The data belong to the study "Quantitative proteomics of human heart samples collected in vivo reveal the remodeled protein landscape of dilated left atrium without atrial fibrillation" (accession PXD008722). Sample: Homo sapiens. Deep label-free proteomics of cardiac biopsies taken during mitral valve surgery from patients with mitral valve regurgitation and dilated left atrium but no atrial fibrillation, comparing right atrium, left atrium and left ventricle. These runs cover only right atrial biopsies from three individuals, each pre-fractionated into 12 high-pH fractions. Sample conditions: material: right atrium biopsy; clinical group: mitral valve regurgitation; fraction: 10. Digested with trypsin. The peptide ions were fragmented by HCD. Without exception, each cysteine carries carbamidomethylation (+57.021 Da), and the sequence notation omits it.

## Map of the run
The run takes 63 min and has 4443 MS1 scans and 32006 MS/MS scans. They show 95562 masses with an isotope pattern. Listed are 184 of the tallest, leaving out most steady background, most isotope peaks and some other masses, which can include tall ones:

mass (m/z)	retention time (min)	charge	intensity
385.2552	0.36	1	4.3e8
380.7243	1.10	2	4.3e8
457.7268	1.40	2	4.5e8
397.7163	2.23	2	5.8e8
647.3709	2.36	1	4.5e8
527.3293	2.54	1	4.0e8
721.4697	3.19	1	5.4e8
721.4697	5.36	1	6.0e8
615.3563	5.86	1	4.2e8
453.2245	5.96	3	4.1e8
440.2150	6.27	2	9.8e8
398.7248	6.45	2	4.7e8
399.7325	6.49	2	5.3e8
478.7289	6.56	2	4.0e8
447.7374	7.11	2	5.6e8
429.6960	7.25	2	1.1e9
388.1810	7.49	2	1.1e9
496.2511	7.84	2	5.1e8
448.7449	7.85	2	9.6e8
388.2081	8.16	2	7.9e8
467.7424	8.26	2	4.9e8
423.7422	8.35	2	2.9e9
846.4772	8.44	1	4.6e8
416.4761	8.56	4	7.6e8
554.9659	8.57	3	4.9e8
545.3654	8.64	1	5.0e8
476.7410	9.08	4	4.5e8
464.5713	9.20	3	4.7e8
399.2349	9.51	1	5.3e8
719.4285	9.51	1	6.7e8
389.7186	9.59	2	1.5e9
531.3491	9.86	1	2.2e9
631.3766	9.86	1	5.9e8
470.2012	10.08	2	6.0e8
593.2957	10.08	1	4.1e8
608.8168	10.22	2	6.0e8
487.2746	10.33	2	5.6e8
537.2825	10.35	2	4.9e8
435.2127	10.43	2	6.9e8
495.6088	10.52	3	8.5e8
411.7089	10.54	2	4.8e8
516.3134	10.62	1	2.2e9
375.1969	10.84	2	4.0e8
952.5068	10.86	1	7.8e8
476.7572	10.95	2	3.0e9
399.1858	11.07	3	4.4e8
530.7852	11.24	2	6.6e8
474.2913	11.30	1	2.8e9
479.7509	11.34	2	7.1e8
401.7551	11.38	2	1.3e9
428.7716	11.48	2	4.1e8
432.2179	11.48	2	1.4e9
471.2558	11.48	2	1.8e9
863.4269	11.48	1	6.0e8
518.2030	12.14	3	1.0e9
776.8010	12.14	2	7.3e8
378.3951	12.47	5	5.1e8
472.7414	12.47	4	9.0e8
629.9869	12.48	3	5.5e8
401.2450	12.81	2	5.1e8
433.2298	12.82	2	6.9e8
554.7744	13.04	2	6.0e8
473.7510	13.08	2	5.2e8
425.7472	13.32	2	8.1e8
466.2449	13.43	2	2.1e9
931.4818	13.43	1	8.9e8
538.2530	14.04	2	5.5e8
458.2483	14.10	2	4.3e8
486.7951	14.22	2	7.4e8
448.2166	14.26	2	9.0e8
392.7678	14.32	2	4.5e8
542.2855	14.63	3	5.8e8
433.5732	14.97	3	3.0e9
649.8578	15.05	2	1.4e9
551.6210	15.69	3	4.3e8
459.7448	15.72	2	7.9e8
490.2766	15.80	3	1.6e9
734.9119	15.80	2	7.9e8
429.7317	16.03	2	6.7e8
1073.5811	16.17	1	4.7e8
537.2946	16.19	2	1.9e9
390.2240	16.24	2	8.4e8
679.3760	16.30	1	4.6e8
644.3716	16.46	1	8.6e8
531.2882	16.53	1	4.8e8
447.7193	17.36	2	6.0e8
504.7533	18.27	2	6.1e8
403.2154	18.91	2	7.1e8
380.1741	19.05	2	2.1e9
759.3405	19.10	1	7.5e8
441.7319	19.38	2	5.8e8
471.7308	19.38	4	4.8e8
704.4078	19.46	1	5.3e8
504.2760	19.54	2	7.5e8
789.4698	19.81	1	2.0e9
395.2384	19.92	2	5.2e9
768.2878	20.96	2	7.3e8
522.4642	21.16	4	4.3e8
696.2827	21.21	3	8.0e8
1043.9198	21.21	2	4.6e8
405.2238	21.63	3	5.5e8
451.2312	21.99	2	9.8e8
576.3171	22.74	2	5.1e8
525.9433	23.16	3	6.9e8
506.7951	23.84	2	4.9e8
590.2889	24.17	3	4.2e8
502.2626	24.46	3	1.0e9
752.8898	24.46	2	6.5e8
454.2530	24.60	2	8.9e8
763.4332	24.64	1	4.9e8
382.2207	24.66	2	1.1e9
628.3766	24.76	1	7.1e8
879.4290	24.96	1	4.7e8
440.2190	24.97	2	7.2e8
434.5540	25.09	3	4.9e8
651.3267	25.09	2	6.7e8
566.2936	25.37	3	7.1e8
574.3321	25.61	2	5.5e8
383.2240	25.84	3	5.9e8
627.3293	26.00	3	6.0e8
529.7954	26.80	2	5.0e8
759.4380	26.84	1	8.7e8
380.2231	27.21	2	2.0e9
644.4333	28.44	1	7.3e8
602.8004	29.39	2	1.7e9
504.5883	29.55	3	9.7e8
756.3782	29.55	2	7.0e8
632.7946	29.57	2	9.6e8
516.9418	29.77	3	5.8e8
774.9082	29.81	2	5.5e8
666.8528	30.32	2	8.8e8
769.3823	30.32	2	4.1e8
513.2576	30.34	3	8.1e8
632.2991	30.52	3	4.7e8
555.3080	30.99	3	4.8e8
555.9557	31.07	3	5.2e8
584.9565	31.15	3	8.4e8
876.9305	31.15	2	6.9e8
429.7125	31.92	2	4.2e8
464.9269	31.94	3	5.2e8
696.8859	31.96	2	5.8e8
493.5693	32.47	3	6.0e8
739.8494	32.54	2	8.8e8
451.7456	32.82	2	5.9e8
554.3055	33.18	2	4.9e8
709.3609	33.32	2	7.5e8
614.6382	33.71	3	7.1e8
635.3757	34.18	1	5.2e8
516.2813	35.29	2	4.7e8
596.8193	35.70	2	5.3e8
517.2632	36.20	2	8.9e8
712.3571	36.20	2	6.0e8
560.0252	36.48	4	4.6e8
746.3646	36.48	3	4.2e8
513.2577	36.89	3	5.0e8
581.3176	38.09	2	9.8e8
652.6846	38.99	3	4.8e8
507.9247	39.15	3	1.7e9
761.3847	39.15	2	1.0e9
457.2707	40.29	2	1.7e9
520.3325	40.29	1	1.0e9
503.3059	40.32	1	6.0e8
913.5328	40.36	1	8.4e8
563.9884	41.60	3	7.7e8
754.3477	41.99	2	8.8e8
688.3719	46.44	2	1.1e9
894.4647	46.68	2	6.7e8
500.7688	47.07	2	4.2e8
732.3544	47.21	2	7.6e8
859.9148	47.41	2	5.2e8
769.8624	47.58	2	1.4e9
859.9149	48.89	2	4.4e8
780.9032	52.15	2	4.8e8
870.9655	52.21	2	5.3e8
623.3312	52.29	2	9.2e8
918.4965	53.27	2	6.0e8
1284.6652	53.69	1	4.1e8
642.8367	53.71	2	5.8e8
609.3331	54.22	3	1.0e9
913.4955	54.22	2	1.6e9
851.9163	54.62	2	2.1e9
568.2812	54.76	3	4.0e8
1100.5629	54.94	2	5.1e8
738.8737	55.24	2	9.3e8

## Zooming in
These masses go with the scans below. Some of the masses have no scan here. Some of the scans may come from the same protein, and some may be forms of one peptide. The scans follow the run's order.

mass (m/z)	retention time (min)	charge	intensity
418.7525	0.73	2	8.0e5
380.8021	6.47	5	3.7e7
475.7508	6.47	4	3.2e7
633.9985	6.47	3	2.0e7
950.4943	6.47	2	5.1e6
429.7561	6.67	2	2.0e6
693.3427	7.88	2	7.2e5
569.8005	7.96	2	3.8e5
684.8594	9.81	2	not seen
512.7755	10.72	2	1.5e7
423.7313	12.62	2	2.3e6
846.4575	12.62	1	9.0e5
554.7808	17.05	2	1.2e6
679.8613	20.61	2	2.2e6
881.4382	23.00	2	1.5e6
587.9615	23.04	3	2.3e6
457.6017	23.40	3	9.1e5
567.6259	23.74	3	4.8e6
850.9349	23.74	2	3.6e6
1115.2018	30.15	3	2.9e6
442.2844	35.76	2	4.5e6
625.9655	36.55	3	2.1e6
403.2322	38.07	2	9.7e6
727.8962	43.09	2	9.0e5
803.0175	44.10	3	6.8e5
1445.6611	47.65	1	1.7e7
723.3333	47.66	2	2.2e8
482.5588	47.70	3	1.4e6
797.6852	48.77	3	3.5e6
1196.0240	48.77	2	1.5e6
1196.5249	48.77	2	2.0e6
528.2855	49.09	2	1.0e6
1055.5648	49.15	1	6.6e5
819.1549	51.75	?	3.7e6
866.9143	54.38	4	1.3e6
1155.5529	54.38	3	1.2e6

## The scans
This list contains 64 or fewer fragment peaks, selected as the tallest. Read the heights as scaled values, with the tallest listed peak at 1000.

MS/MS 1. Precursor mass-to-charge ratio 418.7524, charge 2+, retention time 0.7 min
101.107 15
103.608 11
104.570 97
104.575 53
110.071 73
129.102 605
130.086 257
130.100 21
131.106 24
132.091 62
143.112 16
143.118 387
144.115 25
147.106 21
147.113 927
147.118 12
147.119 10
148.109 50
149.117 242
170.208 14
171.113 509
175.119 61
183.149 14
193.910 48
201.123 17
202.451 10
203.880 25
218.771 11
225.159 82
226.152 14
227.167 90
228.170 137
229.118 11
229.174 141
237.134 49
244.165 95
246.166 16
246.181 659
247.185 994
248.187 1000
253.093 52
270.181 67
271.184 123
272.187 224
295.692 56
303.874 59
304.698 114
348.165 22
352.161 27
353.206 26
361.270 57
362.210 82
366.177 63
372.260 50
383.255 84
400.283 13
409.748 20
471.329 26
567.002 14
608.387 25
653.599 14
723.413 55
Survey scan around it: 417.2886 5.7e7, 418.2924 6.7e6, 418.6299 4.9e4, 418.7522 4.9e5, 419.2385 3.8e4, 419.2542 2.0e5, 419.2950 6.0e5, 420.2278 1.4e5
Peptide call: IDHVKPK
P(correct): 99%
From: Acyl-CoA synthetase short-chain family member 3, mitochondrial (ACSS3, Q9H6R3)
Peak identities: 147.113: y1+; 129.102: y1-H2O+; 130.086: y1-NH3+; 304.698: y5++; 244.165: y2+; 362.210: y6++; 110.071: Imm-H; 366.177: b3+; 723.413: y6+; 372.260: y3+; 352.161: internal DHV; 471.329: y4+; 353.206: y6-H2O++; 608.387: y5+; 348.165: b3-H2O+; 409.748: precursor-H2O++; 201.123: a2+; 101.107: Imm-K; 229.118: b2+

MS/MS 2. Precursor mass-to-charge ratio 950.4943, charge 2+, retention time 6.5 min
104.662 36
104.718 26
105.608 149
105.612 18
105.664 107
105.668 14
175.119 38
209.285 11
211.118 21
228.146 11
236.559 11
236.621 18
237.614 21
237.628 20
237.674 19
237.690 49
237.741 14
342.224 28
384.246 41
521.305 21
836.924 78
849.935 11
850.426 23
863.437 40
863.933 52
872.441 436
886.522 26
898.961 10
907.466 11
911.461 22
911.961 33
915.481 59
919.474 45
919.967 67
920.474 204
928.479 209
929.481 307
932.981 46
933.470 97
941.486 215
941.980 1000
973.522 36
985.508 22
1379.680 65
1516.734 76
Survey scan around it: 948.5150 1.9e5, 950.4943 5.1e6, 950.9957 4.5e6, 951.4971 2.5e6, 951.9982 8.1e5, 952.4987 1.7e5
Peptide call: ARRHPHTEHVQQTFR
P(correct): 90%
From: Heat shock protein beta-7 (HSPB7, Q9UBY9)
Peak identities: 941.980: precursor-NH3++; 941.486: precursor-H2O++; 836.924: y13++; 1516.734: y12+; 1379.680: y11+; 915.481: y7+; 863.933: b14++ isotope; 384.246: b3+; 863.437: b14++; 175.119: y1+; 985.508: b8+; 211.118: b2-NH3+; 521.305: b4+; 228.146: b2+

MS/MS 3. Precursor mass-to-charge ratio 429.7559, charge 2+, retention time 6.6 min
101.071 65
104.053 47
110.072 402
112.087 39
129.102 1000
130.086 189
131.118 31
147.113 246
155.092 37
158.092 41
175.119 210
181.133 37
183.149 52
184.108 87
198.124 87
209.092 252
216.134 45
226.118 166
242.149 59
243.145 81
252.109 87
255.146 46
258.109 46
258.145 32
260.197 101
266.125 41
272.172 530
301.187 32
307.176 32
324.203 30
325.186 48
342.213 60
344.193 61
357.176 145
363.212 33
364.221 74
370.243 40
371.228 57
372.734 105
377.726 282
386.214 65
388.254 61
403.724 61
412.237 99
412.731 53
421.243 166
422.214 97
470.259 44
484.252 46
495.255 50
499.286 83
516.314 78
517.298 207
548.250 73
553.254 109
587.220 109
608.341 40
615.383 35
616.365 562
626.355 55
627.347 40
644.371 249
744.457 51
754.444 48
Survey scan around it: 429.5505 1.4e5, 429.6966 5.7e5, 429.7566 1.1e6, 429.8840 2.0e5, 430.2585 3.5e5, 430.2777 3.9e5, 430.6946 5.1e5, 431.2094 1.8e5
Peptide call: NKVEQLK
P(correct): 99%
From: ELKS/Rab6-interacting/CAST family member 1 (ERC1, Q8IUD2)
Peak identities: 129.102: y1-H2O+; 616.365: y5+; 147.113: y1+; 517.298: y4+; 130.086: y1-NH3+; 421.243: precursor-NH3++; 226.118: b2-NH3+; 357.176: internal VEQ; 372.734: y6++; 260.197: y2+; 499.286: y4-H2O+; 243.145: b2+; 364.221: y6-NH3++; 101.071: Imm-Q; 388.254: y3+; 342.213: b3+; 371.228: y3-NH3+; 744.457: y6+; 325.186: b3-NH3+; 470.259: internal VEQL; 370.243: y3-H2O+; 324.203: b3-H2O+

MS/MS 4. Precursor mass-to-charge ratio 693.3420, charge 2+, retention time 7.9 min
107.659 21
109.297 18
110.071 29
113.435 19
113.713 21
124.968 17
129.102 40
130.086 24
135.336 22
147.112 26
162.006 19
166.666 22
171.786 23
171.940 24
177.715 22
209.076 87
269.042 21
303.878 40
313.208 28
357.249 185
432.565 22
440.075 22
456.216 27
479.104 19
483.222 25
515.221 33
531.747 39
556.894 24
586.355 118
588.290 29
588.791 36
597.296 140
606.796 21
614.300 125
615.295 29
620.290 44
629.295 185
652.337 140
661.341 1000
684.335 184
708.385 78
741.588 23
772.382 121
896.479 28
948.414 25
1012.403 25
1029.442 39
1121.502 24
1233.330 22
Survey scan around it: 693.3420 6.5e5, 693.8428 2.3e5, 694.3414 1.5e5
Peptide call: RRGEDM[Oxidation]MHPLK
P(correct): 55%
Competing matches: RRGEDMM[Oxidation]HPLK, probability 40%
From: DnaJ homolog subfamily A member 2 (DNAJA2, O60884)
Peak identities, assuming the first: 661.341: precursor-CH4SO++; 357.249: y3+; 684.335: precursor-H2O++; 614.300: b5+; 772.382: y6+; 708.385: y6-CH4SO+; 620.290: b10++; 129.102: y1-H2O+; 1029.442: b8+; 515.221: b8++; 110.071: Imm-H; 615.295: y10++; 313.208: b2+; 147.112: y1+; 1012.403: b8-NH3+; 130.086: y1-NH3+

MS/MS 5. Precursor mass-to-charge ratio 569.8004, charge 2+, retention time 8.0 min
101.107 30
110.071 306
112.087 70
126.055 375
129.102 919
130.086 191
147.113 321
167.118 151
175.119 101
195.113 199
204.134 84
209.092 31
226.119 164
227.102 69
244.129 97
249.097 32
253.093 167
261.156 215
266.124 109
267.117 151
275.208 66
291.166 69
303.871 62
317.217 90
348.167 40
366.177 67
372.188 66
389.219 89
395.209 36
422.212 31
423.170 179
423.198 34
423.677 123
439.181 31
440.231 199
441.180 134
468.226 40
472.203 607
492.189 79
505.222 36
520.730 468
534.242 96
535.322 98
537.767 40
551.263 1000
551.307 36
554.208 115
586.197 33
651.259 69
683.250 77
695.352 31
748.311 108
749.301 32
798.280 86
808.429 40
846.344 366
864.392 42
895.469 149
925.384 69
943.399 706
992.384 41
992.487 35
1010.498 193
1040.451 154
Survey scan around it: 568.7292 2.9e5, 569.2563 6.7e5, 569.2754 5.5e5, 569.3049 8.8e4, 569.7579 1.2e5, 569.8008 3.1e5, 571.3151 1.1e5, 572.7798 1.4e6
Peptide call: KDSLCPYKK
P(correct): 99%
From: EGF domain-specific O-linked N-acetylglucosamine transferase (EOGT, Q5NDL2)
Peak identities: 129.102: y1-H2O+; 147.113: y1+; 1010.498: y8+; 130.086: y1-NH3+; 226.119: b2-H2O+; 895.469: y7+; 535.322: y4+; 244.129: b2+; 227.102: b2-NH3+; 275.208: y2+; 864.392: b7+; 992.487: b8+; 695.352: y5+; 101.107: a1+

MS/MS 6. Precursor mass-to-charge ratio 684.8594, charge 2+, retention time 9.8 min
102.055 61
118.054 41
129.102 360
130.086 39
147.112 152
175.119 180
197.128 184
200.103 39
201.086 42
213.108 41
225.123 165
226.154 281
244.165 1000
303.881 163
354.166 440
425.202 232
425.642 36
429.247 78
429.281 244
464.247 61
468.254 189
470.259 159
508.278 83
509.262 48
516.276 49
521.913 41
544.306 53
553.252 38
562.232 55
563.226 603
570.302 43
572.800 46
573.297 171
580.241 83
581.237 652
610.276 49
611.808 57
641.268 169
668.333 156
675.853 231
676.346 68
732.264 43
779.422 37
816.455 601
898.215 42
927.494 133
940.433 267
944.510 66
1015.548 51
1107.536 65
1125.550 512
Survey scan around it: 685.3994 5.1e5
Peptide call: [Gln->pyro-Glu]-QIEAQGSKDGKPK
P(correct): 99%
From: Peptidyl-prolyl cis-trans isomerase E (PPIE, Q9UNP9)
Peak identities: 244.165: y2+; 816.455: y8+; 1125.550: b11+; 354.166: b3+; 129.102: y1-H2O+; 226.154: y2-H2O+; 940.433: b9+; 429.281: y4+; 425.202: b4+; 675.853: precursor-H2O++; 197.128: a2+; 225.123: b2+; 147.112: y1+; 927.494: y9-NH3+; 508.278: y10++; 429.247: internal KDGK; 676.346: precursor-NH3++; 944.510: y9+; 1107.536: b11-H2O+; 102.055: Imm-E; 464.247: y9-NH3++; 611.808: b12++; 544.306: y5+; 1015.548: y10+; 610.276: b6+; 572.800: y11++; 201.086: internal EA; 200.103: internal AQ; 130.086: y1-NH3+

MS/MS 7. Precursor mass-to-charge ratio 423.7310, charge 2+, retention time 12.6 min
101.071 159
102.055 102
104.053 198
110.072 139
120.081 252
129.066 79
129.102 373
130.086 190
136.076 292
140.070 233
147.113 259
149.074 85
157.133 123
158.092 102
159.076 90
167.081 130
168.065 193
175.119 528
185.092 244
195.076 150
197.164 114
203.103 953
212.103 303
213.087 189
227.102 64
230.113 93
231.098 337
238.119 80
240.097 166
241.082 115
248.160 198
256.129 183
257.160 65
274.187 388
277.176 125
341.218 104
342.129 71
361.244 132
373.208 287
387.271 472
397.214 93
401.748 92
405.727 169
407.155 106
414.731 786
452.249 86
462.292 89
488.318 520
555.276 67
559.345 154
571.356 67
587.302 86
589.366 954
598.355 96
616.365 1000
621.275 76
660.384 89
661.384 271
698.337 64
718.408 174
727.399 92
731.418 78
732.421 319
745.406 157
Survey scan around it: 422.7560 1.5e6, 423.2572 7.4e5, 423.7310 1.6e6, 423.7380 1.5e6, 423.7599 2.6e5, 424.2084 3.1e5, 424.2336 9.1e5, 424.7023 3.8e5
Peptide call: TEGPTLTK
P(correct): 99%
From: Periostin (POSTN, Q15063)
Peak identities: 616.365: y6+; 203.103: a2+; 414.731: precursor-H2O++; 129.102: y1-H2O+; 231.098: b2+; 373.208: y7++; 147.113: y1+; 248.160: y2+; 130.086: y1-NH3+; 213.087: b2-H2O+; 256.129: internal GPT; 745.406: y7+; 559.345: y5+; 361.244: y3+; 102.055: Imm-E; 598.355: y6-H2O+; 727.399: y7-H2O+; 462.292: y4+; 238.119: internal GPT-H2O

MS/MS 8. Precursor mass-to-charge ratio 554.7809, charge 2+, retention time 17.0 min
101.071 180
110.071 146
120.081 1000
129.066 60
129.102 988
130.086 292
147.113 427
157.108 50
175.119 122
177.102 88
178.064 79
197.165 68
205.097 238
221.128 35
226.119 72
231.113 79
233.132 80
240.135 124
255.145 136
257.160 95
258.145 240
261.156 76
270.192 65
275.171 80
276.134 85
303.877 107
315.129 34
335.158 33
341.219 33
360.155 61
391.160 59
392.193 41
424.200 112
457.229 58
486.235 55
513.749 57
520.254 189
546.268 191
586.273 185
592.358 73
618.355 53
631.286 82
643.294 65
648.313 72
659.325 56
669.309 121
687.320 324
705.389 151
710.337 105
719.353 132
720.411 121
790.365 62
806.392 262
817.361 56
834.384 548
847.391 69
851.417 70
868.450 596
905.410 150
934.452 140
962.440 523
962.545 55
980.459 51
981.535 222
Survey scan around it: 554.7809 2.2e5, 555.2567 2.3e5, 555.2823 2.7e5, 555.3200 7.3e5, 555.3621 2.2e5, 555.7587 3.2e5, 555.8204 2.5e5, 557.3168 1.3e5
Peptide call: RWNETFQK
P(correct): 99%
From: Epimerase family protein SDR39U1 (SDR39U1, Q9NRG7)
Peak identities: 120.081: Imm-F; 129.102: y1-H2O+; 834.384: b6+; 962.440: b7+; 147.113: y1+; 687.320: b5+; 130.086: y1-NH3+; 806.392: a6+; 258.145: y2-NH3+; 546.268: precursor-NH3++; 586.273: b4+; 101.071: Imm-Q; 934.452: a7+; 669.309: b5-H2O+; 257.160: y2-H2O+; 276.134: internal FQ; 275.171: y2+; 457.229: b3+; 817.361: b6-NH3+; 659.325: a5+; 335.158: b5-H2O++
Probably co-isolated: KIYSTLAGTR (2+, m/z 555.32): 175.119: y1+; 618.355: y6+; 705.389: y7+; 868.450: y8+; 981.535: y9+

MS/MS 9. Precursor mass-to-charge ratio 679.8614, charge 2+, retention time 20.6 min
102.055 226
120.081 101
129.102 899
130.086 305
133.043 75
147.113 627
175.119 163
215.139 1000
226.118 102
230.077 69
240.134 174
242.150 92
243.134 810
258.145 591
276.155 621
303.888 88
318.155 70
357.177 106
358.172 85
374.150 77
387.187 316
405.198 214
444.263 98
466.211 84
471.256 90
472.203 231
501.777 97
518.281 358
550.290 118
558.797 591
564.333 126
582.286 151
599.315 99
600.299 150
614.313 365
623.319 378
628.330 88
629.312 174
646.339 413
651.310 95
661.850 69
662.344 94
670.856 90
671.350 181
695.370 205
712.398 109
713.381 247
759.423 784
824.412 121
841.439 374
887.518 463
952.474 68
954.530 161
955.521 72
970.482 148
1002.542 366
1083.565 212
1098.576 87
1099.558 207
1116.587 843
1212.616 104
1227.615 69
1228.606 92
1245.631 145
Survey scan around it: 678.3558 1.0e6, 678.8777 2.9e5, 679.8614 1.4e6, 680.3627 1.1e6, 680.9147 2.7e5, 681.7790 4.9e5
Peptide call: IEELEAELREK
P(correct): 70%
From: Homer protein homolog 2 (HOMER2, Q9NSB8), if the peptide is right
Peak identities: 215.139: a2+; 129.102: y1-H2O+; 1116.587: y9+; 243.134: b2+; 147.113: y1+; 276.155: y2+; 258.145: y2-H2O+; 558.797: y9++; 623.319: y10++; 130.086: y1-NH3+; 102.055: Imm-E; 1083.565: b9+; 1099.558: y9-NH3+; 671.350: precursor-NH3++; 1245.631: y10+; 550.290: y9-NH3++; 1212.616: b10+; 1228.606: y10-NH3+; 670.856: precursor-H2O++; 1098.576: y9-H2O+; 1227.615: y10-H2O+

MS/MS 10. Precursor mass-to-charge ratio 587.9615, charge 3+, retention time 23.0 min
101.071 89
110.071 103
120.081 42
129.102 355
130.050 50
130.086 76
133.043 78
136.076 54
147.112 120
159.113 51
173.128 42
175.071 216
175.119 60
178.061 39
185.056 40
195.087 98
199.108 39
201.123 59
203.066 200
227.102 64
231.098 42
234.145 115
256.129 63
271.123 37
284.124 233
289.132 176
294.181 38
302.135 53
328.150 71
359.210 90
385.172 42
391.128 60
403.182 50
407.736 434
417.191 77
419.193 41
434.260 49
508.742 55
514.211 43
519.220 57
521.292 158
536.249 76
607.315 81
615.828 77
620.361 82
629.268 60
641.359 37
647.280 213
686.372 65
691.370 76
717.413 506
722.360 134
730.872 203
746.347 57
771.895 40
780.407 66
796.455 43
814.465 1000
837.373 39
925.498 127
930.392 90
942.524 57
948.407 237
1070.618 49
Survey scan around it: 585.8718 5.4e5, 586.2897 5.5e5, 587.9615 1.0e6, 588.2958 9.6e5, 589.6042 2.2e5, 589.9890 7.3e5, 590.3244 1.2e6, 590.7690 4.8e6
Peptide call: DSVTECKQPPVSSLSK
P(correct): 99%
From: A-kinase anchor protein SPHKAP (SPHKAP, Q2M3C7)
Peak identities: 814.465: y8+; 717.413: y7+; 407.736: y8++; 129.102: y1-H2O+; 948.407: b8+; 284.124: b3-H2O+; 175.071: a2+; 730.872: y13++; 203.066: b2+; 289.132: internal CK; 521.292: y5+; 722.360: y13-NH3++; 925.498: y9-NH3+; 147.112: y1+; 234.145: y2+; 359.210: y7++; 930.392: b8-H2O+; 101.071: Imm-Q; 620.361: y6+; 607.315: y11-NH3++; 133.043: Imm-C(cam); 615.828: y11++; 417.191: internal CKQ; 130.086: y1-NH3+; 780.407: y14++; 391.128: internal TEC; 201.123: internal VT; 519.220: internal TECK; 942.524: y9+; 302.135: b3+; 403.182: b4+; 1070.618: y10+; 434.260: y4+; 514.211: b5-H2O+; 796.455: y8-H2O+; 385.172: b4-H2O+; 173.128: internal VT-CO; 231.098: internal TE; 771.895: y14-NH3++; 185.056: b2-H2O+; 294.181: internal PPV

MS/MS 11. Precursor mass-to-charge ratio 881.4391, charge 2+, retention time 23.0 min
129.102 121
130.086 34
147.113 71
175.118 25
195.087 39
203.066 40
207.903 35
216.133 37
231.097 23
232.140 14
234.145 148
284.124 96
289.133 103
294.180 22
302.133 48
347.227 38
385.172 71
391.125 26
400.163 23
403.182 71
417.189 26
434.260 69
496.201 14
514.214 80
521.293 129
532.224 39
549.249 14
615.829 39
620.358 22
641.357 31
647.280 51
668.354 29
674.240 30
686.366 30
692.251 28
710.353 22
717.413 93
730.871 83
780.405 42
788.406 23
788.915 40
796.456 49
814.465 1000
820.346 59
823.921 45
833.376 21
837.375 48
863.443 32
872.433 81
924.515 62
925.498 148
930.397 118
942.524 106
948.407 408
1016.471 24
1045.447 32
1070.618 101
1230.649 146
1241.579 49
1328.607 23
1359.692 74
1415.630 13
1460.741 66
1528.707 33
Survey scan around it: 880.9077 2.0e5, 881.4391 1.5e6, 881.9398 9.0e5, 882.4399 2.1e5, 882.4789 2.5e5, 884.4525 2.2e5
The same neutral mass as scan 10, in a different charge state and at about the same time. The peaks in common include scan 10's y6+, y7+, y8+, y9+, y10+, y11++, y13++ and y14++.
Peptide call: DSVTECKQPPVSSLSK
P(correct): 99%
From: A-kinase anchor protein SPHKAP (SPHKAP, Q2M3C7)
Peak identities: 814.465: y8+; 948.407: b8+; 925.498: y9-NH3+; 234.145: y2+; 1230.649: y11+; 521.293: y5+; 129.102: y1-H2O+; 930.397: b8-H2O+; 942.524: y9+; 289.133: internal CK; 1070.618: y10+; 284.124: b3-H2O+; 717.413: y7+; 730.871: y13++; 872.433: precursor-H2O++; 514.214: b5-H2O+; 1359.692: y12+; 385.172: b4-H2O+; 147.113: y1+; 403.182: b4+; 434.260: y4+; 1460.741: y13+; 924.515: y9-H2O+; 820.346: b7+; 1241.579: b11+; 796.456: y8-H2O+; 302.133: b3+; 823.921: y15++; 780.405: y14++; 203.066: b2+; 532.224: b5+; 615.829: y11++; 347.227: y3+; 216.133: y2-H2O+; 130.086: y1-NH3+; 1045.447: b9+; 674.240: b6-H2O+; 692.251: b6+; 391.125: internal TEC; 417.189: internal CKQ; 1328.607: b12+; 231.097: internal TE; 620.358: y6+; 294.180: internal PPV; 1415.630: b13+

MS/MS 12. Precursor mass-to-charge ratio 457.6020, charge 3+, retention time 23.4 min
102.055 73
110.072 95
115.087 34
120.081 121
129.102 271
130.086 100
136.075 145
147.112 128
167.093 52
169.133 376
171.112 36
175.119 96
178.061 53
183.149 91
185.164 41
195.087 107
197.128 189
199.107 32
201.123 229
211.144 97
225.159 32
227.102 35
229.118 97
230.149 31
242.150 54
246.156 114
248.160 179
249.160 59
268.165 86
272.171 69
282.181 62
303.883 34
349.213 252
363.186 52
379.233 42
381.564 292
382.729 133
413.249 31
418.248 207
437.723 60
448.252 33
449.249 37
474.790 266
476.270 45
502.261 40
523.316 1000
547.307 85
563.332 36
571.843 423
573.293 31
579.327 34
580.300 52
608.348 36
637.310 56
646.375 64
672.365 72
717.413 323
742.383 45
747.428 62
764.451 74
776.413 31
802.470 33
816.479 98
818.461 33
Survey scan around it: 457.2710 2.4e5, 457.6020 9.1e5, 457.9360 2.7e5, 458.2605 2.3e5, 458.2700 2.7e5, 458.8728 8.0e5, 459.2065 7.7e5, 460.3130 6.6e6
Peptide call: VEPPLAPAPRPAR
P(correct): 99%
From: ADAMTS-like protein 4 (ADAMTSL4, Q6UY14)
Peak identities: 523.316: y10++; 571.843: y11++; 381.564: y11+++; 474.790: y9++; 349.213: y10+++; 201.123: a2+; 418.248: y8++; 382.729: y7++; 246.156: y2+; 229.118: b2+; 175.119: y1+; 764.451: y7+; 102.055: Imm-E; 282.181: internal PLA; 747.428: y7-NH3+; 379.233: internal PPLA; 818.461: y8-NH3+

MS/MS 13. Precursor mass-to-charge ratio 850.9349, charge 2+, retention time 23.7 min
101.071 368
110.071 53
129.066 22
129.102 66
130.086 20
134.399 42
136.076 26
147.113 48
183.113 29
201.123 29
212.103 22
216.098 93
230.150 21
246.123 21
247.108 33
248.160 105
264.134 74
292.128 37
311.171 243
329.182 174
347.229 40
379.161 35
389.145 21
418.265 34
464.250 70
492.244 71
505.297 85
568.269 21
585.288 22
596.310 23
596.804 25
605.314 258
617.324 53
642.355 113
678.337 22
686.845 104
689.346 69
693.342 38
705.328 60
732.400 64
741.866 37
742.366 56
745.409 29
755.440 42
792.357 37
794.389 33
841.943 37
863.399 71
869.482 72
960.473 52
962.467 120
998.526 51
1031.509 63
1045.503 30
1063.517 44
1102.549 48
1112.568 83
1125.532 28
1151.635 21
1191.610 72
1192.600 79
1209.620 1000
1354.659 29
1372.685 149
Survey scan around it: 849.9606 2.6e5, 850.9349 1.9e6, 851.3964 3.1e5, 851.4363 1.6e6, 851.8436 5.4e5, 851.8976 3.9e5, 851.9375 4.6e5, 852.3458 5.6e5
Peptide call: LSQYPNENLHSAVTK
P(correct): 99%
From: von Willebrand factor A domain-containing protein 8 (VWA8, A3KMH1)
Peak identities: 1209.620: y11+; 101.071: Imm-Q; 605.314: y11++; 311.171: b3-H2O+; 329.182: b3+; 1372.685: y12+; 642.355: y6+; 248.160: y2+; 686.845: y12++; 216.098: internal SQ; 505.297: y5+; 1112.568: y10+; 1192.600: y11-NH3+; 264.134: internal QY-CO; 869.482: y8+; 1191.610: y11-H2O+; 492.244: b4+; 464.250: a4+; 129.102: y1-H2O+; 705.328: internal PNENLH; 742.366: y13-NH3++; 110.071: Imm-H; 998.526: y9+; 147.113: y1+; 755.440: y7+; 347.229: y3+; 292.128: internal QY; 741.866: y13-H2O++; 379.161: internal SQY; 418.265: y4+; 794.389: y14++; 183.113: b2-H2O+; 201.123: b2+; 136.076: Imm-Y; 596.804: y11-NH3++; 596.310: y11-H2O++; 678.337: y12-NH3++; 212.103: internal PN; 230.150: y2-H2O+; 568.269: internal PNENL; 130.086: y1-NH3+

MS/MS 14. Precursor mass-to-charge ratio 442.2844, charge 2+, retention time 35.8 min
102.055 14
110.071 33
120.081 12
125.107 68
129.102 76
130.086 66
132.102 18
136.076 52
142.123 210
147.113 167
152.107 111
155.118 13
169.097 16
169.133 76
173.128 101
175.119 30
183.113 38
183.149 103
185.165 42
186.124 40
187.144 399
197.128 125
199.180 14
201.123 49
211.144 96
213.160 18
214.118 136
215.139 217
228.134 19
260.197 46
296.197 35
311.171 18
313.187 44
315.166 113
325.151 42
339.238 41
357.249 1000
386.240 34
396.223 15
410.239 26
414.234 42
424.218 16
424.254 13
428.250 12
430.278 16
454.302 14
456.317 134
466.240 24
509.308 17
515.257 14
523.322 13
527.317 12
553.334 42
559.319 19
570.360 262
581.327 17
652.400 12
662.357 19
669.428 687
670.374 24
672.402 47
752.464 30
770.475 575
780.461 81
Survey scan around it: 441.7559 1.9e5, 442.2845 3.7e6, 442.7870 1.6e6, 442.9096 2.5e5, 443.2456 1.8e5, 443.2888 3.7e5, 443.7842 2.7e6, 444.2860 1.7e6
Peptide call: LTVNVPIK
P(correct): 99%
From: A-kinase anchor protein SPHKAP (SPHKAP, Q2M3C7)
Peak identities: 357.249: y3+; 669.428: y6+; 770.475: y7+; 187.144: a2+; 570.360: y5+; 215.139: b2+; 147.113: y1+; 214.118: internal VN; 456.317: y4+; 197.128: b2-H2O+; 315.166: internal TVN; 183.149: internal PI-CO; 173.128: internal TV-CO; 211.144: internal PI; 129.102: y1-H2O+; 130.086: y1-NH3+; 201.123: internal TV; 260.197: y2+; 313.187: internal VNV; 553.334: y5-NH3+; 414.234: internal TVNV; 339.238: y3-H2O+; 186.124: internal VN-CO; 183.113: internal TV-H2O; 296.197: b3-H2O+; 752.464: y7-H2O+; 410.239: b4-H2O+; 311.171: internal NVP; 509.308: b5-H2O+; 424.254: internal NVPI; 428.250: b4+; 652.400: y6-NH3+; 527.317: b5+

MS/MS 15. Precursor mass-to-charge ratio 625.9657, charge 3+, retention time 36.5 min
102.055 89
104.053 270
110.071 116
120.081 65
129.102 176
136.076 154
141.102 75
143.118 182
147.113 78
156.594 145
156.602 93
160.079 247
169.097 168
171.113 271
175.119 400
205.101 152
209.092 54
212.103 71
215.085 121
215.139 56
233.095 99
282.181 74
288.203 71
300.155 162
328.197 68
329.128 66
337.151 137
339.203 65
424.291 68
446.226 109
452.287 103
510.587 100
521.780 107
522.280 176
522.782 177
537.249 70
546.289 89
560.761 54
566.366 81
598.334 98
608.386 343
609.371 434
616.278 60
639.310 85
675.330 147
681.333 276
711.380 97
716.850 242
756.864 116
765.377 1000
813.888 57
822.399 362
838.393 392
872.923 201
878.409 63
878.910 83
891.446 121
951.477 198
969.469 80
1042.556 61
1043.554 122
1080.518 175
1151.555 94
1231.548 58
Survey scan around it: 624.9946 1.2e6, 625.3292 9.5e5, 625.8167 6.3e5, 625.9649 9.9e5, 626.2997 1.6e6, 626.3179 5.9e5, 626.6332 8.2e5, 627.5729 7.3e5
Peptide call: MTNPAIQNDFSYYRR
P(correct): 99%
From: CYFIP-related Rac1 interactor B (CYRIB, Q9NUQ9)
Peak identities: 765.377: y12++; 175.119: y1+; 822.399: y13++; 681.333: y10++; 104.053: Imm-M; 716.850: y11++; 872.923: y14++; 169.097: internal PA; 136.076: Imm-Y; 205.101: a2+; 891.446: y6+; 215.085: b2-H2O+; 756.864: y12-NH3++; 446.226: y6++; 510.587: y12+++; 233.095: b2+; 639.310: internal PAIQND; 141.102: internal PA-CO; 282.181: internal PAI; 212.103: internal NP; 329.128: b3-H2O+; 120.081: Imm-F; 616.278: y9-NH3++; 1231.548: y9-NH3+; 813.888: y13-NH3++; 560.761: y8++

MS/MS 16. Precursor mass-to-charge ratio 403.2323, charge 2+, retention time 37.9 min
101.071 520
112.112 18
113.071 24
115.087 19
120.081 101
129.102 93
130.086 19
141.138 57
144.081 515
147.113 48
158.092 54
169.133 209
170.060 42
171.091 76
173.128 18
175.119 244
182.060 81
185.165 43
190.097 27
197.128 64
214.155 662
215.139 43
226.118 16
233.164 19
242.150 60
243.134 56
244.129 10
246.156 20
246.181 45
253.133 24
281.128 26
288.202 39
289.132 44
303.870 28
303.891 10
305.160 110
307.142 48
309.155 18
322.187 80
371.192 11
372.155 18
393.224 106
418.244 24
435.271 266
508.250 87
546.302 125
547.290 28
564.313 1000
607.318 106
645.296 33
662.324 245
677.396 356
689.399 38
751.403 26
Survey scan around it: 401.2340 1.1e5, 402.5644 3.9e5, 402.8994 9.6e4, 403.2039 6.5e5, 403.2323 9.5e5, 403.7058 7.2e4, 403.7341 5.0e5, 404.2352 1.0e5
Peptide call: AAVEFLR
P(correct): 50%
From: von Willebrand factor A domain-containing protein 3A (VWA3A, A6NCI4), if the peptide is right
Peak identities: 564.313: y4+; 214.155: a3+; 435.271: y3+; 175.119: y1+; 546.302: y4-H2O+; 120.081: Imm-F; 242.150: b3+; 158.092: y1-NH3+; 288.202: y2+; 547.290: y4-NH3+; 418.244: y3-NH3+; 115.087: a2+; 371.192: b4+

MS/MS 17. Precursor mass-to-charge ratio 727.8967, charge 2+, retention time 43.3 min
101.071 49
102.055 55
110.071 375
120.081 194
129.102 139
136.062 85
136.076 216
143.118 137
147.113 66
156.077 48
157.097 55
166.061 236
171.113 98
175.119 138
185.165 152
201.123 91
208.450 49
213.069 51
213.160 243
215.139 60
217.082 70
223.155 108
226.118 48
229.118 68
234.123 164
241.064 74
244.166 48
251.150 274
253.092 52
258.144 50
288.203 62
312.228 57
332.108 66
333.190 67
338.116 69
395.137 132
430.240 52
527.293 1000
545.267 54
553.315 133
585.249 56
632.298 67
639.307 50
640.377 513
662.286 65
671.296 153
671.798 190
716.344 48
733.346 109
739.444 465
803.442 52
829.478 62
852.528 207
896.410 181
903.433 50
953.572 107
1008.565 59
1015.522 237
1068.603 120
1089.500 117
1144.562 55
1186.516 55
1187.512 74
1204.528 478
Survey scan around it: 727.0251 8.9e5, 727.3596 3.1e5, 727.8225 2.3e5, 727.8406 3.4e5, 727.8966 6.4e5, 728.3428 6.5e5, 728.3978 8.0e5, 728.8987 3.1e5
Peptide call: GLSEDTLVLPPASR
P(correct): 99%
From: 60 kDa lysophospholipase (ASPG, Q86U10)
Peak identities: 527.293: y5+; 640.377: y6+; 739.444: y7+; 852.528: y8+; 175.119: y1+; 143.118: a2+; 1068.603: y10+; 953.572: y9+; 171.113: b2+; 333.190: y3+; 332.108: internal SED; 585.249: b6-H2O+; 102.055: Imm-E; 430.240: y4+; 258.144: b3+; 716.344: b7+

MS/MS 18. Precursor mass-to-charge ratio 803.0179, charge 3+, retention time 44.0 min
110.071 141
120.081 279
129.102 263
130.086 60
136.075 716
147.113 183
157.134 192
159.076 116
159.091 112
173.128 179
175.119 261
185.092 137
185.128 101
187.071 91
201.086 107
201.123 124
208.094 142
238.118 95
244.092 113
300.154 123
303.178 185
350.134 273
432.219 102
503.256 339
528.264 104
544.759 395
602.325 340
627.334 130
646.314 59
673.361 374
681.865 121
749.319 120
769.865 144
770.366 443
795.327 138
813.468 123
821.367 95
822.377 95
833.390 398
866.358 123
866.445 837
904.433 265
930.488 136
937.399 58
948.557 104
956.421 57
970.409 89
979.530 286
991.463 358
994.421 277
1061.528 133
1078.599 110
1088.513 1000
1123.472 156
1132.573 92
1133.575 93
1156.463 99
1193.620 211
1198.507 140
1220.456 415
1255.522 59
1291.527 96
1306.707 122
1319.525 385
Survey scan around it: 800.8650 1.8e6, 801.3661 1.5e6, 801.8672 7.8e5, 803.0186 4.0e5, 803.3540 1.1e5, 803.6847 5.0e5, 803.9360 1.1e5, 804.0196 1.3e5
Peptide call: DAYFSM[Oxidation]MDKDVPSACAVAEQR
P(correct): 55%
Competing matches: DAYFSMM[Oxidation]DKDVPSACAVAEQR, probability 45%
From: A-kinase anchor protein SPHKAP (SPHKAP, Q2M3C7)
Peak identities, assuming the first: 1088.513: y10+; 136.075: Imm-Y; 1220.456: b10+; 833.390: y7+; 544.759: y10++; 1319.525: b11+; 673.361: y6+; 991.463: y9+; 602.325: y5+; 503.256: y4+; 120.081: Imm-F; 350.134: b3+; 904.433: y8+; 175.119: y1+; 303.178: y2+; 185.092: internal PS; 300.154: internal VAE; 159.076: a2+; 201.086: internal AE; 432.219: y3+; 1156.463: b10-CH4SO+; 1291.527: a11+; 187.071: b2+; 1255.522: b11-CH4SO+

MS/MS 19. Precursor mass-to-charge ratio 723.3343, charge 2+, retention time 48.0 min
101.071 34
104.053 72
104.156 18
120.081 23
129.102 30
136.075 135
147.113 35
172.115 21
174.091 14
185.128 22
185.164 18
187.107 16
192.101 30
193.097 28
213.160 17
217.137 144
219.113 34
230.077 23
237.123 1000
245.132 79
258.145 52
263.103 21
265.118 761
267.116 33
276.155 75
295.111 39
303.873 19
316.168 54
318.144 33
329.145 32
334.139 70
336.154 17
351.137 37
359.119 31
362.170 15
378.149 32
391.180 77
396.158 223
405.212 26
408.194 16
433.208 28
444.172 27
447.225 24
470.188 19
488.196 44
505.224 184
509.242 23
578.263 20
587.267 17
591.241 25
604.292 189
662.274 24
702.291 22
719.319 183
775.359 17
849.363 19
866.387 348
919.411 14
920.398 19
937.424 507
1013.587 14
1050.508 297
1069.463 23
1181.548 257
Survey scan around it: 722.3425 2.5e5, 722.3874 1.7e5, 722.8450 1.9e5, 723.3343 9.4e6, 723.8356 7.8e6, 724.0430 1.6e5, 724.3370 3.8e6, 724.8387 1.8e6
Peptide call: TYMLAFDVNDEK
P(correct): 99%
From: Alpha-1-acid glycoprotein 1 (ORM1, P02763)
Peak identities: 237.123: a2+; 265.118: b2+; 937.424: y8+; 866.387: y7+; 1050.508: y9+; 1181.548: y10+; 396.158: b3+; 604.292: y5+; 505.224: y4+; 719.319: y6+; 217.137: internal ML-CO; 136.075: Imm-Y; 245.132: internal ML; 391.180: y3+; 276.155: y2+; 104.053: Imm-M; 334.139: internal AFD; 316.168: internal MLA; 258.145: y2-H2O+; 488.196: y4-NH3+; 295.111: internal YM; 147.113: y1+; 219.113: internal AF; 267.116: internal YM-CO; 329.145: internal DVN; 378.149: b3-H2O+; 359.119: internal NDE; 129.102: y1-H2O+; 433.208: internal AFDV; 444.172: internal DVND; 447.225: internal LAFD; 120.081: Imm-F; 509.242: b4+; 230.077: internal ND; 185.128: internal LA; 702.291: y6-NH3+; 263.103: internal FD; 849.363: y7-NH3+; 920.398: y8-NH3+; 587.267: y5-NH3+; 408.194: internal YML; 362.170: internal FDV; 919.411: y8-H2O+

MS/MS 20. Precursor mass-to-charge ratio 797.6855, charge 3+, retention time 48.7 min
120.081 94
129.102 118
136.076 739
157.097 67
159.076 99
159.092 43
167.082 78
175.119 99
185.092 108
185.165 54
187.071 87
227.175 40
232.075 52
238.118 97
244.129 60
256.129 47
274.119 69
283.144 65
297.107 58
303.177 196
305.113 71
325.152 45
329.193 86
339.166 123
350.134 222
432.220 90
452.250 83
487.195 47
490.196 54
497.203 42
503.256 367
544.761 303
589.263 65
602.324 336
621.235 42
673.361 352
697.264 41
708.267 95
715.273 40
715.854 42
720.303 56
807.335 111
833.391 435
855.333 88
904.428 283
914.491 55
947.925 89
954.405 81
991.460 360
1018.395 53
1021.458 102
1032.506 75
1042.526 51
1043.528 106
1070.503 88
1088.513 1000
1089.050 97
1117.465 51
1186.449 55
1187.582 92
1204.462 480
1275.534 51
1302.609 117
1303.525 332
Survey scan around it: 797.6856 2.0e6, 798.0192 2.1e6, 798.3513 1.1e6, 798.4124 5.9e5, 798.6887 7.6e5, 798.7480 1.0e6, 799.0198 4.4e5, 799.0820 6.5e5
Peptide call: DAYFSMMDKDVPSACAVAEQR
P(correct): 99%
From: A-kinase anchor protein SPHKAP (SPHKAP, Q2M3C7)
Peak identities: 1088.513: y10+; 136.076: Imm-Y; 1204.462: b10+; 833.391: y7+; 503.256: y4+; 991.460: y9+; 673.361: y6+; 602.324: y5+; 1303.525: b11+; 544.761: y10++; 904.428: y8+; 350.134: b3+; 303.177: y2+; 1302.609: y12+; 185.092: internal PS; 1021.458: y18++; 159.076: a2+; 175.119: y1+; 238.118: internal PSA-H2O; 120.081: Imm-F; 1187.582: y11+; 432.220: y3+; 947.925: y17++; 1070.503: y10-H2O+; 187.071: b2+; 167.082: internal PS-H2O; 157.097: internal PS-CO; 244.129: internal DK; 1186.449: b10-H2O+; 490.196: internal MDKD; 232.075: internal AC; 1275.534: a11+; 256.129: internal PSA; 487.195: internal PSACA; 497.203: b4+; 715.854: y13++; 697.264: b6-H2O+; 715.273: b6+

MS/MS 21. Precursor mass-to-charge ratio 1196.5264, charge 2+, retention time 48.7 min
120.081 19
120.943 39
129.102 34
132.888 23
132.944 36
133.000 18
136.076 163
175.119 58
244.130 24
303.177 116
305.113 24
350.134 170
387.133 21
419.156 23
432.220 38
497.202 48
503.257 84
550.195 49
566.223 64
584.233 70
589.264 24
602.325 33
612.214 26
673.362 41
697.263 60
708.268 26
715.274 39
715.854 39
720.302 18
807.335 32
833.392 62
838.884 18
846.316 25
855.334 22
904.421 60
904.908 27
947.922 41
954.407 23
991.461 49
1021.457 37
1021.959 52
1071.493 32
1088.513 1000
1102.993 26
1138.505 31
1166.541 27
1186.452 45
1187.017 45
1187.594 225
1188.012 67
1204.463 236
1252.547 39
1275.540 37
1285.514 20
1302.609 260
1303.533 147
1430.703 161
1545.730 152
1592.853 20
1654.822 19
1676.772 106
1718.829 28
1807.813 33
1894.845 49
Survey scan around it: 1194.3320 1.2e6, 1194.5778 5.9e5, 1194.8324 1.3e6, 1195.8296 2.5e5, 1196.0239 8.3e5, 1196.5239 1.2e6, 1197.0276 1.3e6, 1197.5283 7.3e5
Peptide call: DAYFSMMDKDVPSACAVAEQR with an M+1 precursor
P(correct): 99%
From: A-kinase anchor protein SPHKAP (SPHKAP, Q2M3C7)
Peak identities: 1088.513: y10+; 1302.609: y12+; 1204.463: b10+; 350.134: b3+; 136.076: Imm-Y; 1430.703: y13+; 1545.730: y14+; 1303.533: b11+; 303.177: y2+; 1676.772: y15+; 503.257: y4+; 584.233: b5+; 566.223: b5-H2O+; 833.392: y7+; 904.421: y8+; 697.263: b6-H2O+; 175.119: y1+; 1021.959: y18++ isotope; 991.461: y9+; 1894.845: y17+; 497.202: b4+; 1187.017: precursor-H2O++; 1186.452: b10-H2O+; 947.922: y17++; 673.362: y6+; 715.274: b6+; 715.854: y13++; 432.220: y3+; 1021.457: y18++; 1275.540: a11+; 602.325: y5+; 1807.813: y16+; 1071.493: y10-NH3+; 1138.505: y20++; 1102.993: y19++; 846.316: b7+; 244.130: internal DK; 1285.514: b11-H2O+; 120.081: Imm-F; 838.884: y15++

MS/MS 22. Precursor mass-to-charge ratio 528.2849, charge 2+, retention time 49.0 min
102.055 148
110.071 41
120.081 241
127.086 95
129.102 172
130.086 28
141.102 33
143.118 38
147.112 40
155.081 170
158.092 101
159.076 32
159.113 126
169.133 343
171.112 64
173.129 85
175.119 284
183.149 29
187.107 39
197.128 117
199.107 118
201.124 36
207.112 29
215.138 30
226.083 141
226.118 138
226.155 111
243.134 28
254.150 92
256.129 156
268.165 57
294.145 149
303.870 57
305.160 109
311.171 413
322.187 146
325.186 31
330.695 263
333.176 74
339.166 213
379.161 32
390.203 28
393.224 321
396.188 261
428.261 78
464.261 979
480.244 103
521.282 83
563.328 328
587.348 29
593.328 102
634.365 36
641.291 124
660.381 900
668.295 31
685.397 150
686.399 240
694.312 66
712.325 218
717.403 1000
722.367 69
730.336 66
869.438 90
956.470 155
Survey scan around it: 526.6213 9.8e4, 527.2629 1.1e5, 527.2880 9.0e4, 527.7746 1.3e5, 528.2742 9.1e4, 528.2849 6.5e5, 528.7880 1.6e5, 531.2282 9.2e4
Peptide call: [Gln->pyro-Glu]-QNIGPVAAFR
P(correct): 99%
From: Acyl-CoA synthetase short-chain family member 3, mitochondrial (ACSS3, Q9H6R3)
Peak identities: 717.403: y7+; 464.261: y4+; 660.381: y6+; 311.171: a3+; 169.133: internal PV-CO; 563.328: y5+; 393.224: y3+; 175.119: y1+; 330.695: y6++; 396.188: b4+; 120.081: Imm-F; 339.166: b3+; 155.081: internal GP; 322.187: y2+; 226.083: b2+; 197.128: internal PV; 305.160: y2-NH3+; 158.092: y1-NH3+; 127.086: internal GP-CO; 254.150: internal GPV; 171.112: internal IG; 268.165: internal IGP; 143.118: internal IG-CO; 379.161: b4-NH3+; 325.186: internal GPVA
Probably co-isolated: VSFELFADK (2+, m/z 528.27): 147.112: y1+; 187.107: b2+; 333.176: y3+; 480.244: y4+; 593.328: y5+; 722.367: y6+; 869.438: y7+; 956.470: y8+

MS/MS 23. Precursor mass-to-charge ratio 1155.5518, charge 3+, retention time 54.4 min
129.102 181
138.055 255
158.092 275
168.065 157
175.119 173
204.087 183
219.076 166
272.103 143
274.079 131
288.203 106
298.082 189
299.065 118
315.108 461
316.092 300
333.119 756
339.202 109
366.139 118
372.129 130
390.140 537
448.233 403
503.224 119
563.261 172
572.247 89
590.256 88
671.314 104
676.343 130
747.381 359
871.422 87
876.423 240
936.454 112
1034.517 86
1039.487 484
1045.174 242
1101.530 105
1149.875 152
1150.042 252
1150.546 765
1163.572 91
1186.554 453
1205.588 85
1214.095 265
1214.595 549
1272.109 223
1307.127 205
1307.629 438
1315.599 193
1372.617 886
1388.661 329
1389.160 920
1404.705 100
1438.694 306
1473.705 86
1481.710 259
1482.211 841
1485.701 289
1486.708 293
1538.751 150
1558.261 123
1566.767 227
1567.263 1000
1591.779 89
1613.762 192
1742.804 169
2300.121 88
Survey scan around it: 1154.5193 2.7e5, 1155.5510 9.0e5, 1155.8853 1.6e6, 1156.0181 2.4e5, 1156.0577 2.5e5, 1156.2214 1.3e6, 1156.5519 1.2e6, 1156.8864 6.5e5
Peptide call: NW[Dioxidation]GLSVYADKPETTKEQLGEFYEALDCLR
P(correct): 90%
From: Alpha-1-acid glycoprotein 1 (ORM1, P02763)
Peak identities: 1389.160: y23++ isotope; 1372.617: y11+; 1482.211: y25++ isotope; 333.119: b2+; 1214.595: y20++ isotope; 390.140: b3+; 1039.487: y8+; 315.108: b2-H2O+; 1186.554: y9+; 1307.629: y22++ isotope; 448.233: y3+; 747.381: y6+; 1388.661: y23++; 316.092: b2-NH3+; 1486.708: y12+ isotope; 1485.701: y12+; 158.092: y1-NH3+; 1214.095: y20++; 1481.710: y25++; 1150.042: y19++; 876.423: y7+; 1566.767: y27++; 1307.127: y22++; 1315.599: y10+; 1613.762: y13+; 175.119: y1+; 563.261: y4+; 1742.804: y14+; 1149.875: precursor-NH3+++; 372.129: b3-H2O+; 676.343: y5+; 1558.261: y27-NH3++; 503.224: b4+; 288.203: y2+; 1101.530: y18++; 671.314: b6-H2O+; 572.247: b5-H2O+; 590.256: b5+; 1205.588: y20-NH3++

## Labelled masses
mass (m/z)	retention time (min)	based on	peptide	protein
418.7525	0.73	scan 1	IDHVKPK	ACSS3
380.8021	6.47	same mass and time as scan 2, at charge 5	ARRHPHTEHVQQTFR	HSPB7
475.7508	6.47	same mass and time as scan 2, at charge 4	ARRHPHTEHVQQTFR	HSPB7
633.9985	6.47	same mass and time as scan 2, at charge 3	ARRHPHTEHVQQTFR	HSPB7
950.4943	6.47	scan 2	ARRHPHTEHVQQTFR	HSPB7
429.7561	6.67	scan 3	NKVEQLK	ERC1
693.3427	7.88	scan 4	RRGEDM[Oxidation]MHPLK (site uncertain)	DNAJA2
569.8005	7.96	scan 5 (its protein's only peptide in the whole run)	KDSLCPYKK	EOGT (rests on one peptide)
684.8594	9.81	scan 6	[Gln->pyro-Glu]-QIEAQGSKDGKPK	PPIE
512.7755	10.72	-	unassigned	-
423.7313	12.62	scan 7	TEGPTLTK	POSTN
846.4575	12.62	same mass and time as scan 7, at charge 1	TEGPTLTK	POSTN
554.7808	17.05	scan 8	RWNETFQK	SDR39U1
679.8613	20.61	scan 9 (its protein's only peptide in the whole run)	IEELEAELREK (uncertain)	HOMER2, if the peptide is right (rests on one peptide)
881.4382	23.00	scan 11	DSVTECKQPPVSSLSK	SPHKAP
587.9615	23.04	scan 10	DSVTECKQPPVSSLSK	SPHKAP
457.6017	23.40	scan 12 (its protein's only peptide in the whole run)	VEPPLAPAPRPAR	ADAMTSL4 (rests on one peptide)
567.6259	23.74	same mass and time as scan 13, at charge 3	LSQYPNENLHSAVTK	VWA8
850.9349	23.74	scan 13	LSQYPNENLHSAVTK	VWA8
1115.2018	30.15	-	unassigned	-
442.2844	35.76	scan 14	LTVNVPIK	SPHKAP
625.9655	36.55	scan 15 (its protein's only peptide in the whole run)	MTNPAIQNDFSYYRR	CYRIB (rests on one peptide)
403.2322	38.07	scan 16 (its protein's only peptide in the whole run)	AAVEFLR (only a guess)	VWA3A, if the peptide is right (rests on one peptide)
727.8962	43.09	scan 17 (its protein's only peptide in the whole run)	GLSEDTLVLPPASR	ASPG (rests on one peptide)
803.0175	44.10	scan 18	DAYFSM[Oxidation]MDKDVPSACAVAEQR (site uncertain)	SPHKAP
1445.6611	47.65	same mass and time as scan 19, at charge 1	TYMLAFDVNDEK	ORM1
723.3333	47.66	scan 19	TYMLAFDVNDEK	ORM1
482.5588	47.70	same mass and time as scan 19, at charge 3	TYMLAFDVNDEK	ORM1
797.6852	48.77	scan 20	DAYFSMMDKDVPSACAVAEQR	SPHKAP
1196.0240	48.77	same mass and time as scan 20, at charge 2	DAYFSMMDKDVPSACAVAEQR	SPHKAP
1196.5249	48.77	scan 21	DAYFSMMDKDVPSACAVAEQR with an M+1 precursor	SPHKAP
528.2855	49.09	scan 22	[Gln->pyro-Glu]-QNIGPVAAFR	ACSS3
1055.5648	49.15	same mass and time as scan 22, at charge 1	[Gln->pyro-Glu]-QNIGPVAAFR	ACSS3
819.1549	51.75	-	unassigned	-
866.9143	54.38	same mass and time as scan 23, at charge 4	NW[Dioxidation]GLSVYADKPETTKEQLGEFYEALDCLR	ORM1
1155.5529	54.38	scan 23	NW[Dioxidation]GLSVYADKPETTKEQLGEFYEALDCLR	ORM1

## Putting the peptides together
- Scans 1 and 22: 2 peptides of Acyl-CoA synthetase short-chain family member 3, mitochondrial (ACSS3, Q9H6R3). These scans cover residues 211-217 and 625-634 of its 686 residues.
- Scans 10, 11, 14, 18, 20 and 21: 3 peptides of A-kinase anchor protein SPHKAP (SPHKAP, Q2M3C7). These scans cover residues 343-363, 1249-1256 and 1374-1389 of its 1700 residues.
- Scans 19 and 23: 2 peptides of Alpha-1-acid glycoprotein 1 (ORM1, P02763). These scans cover residues 127-167 of its 201 residues.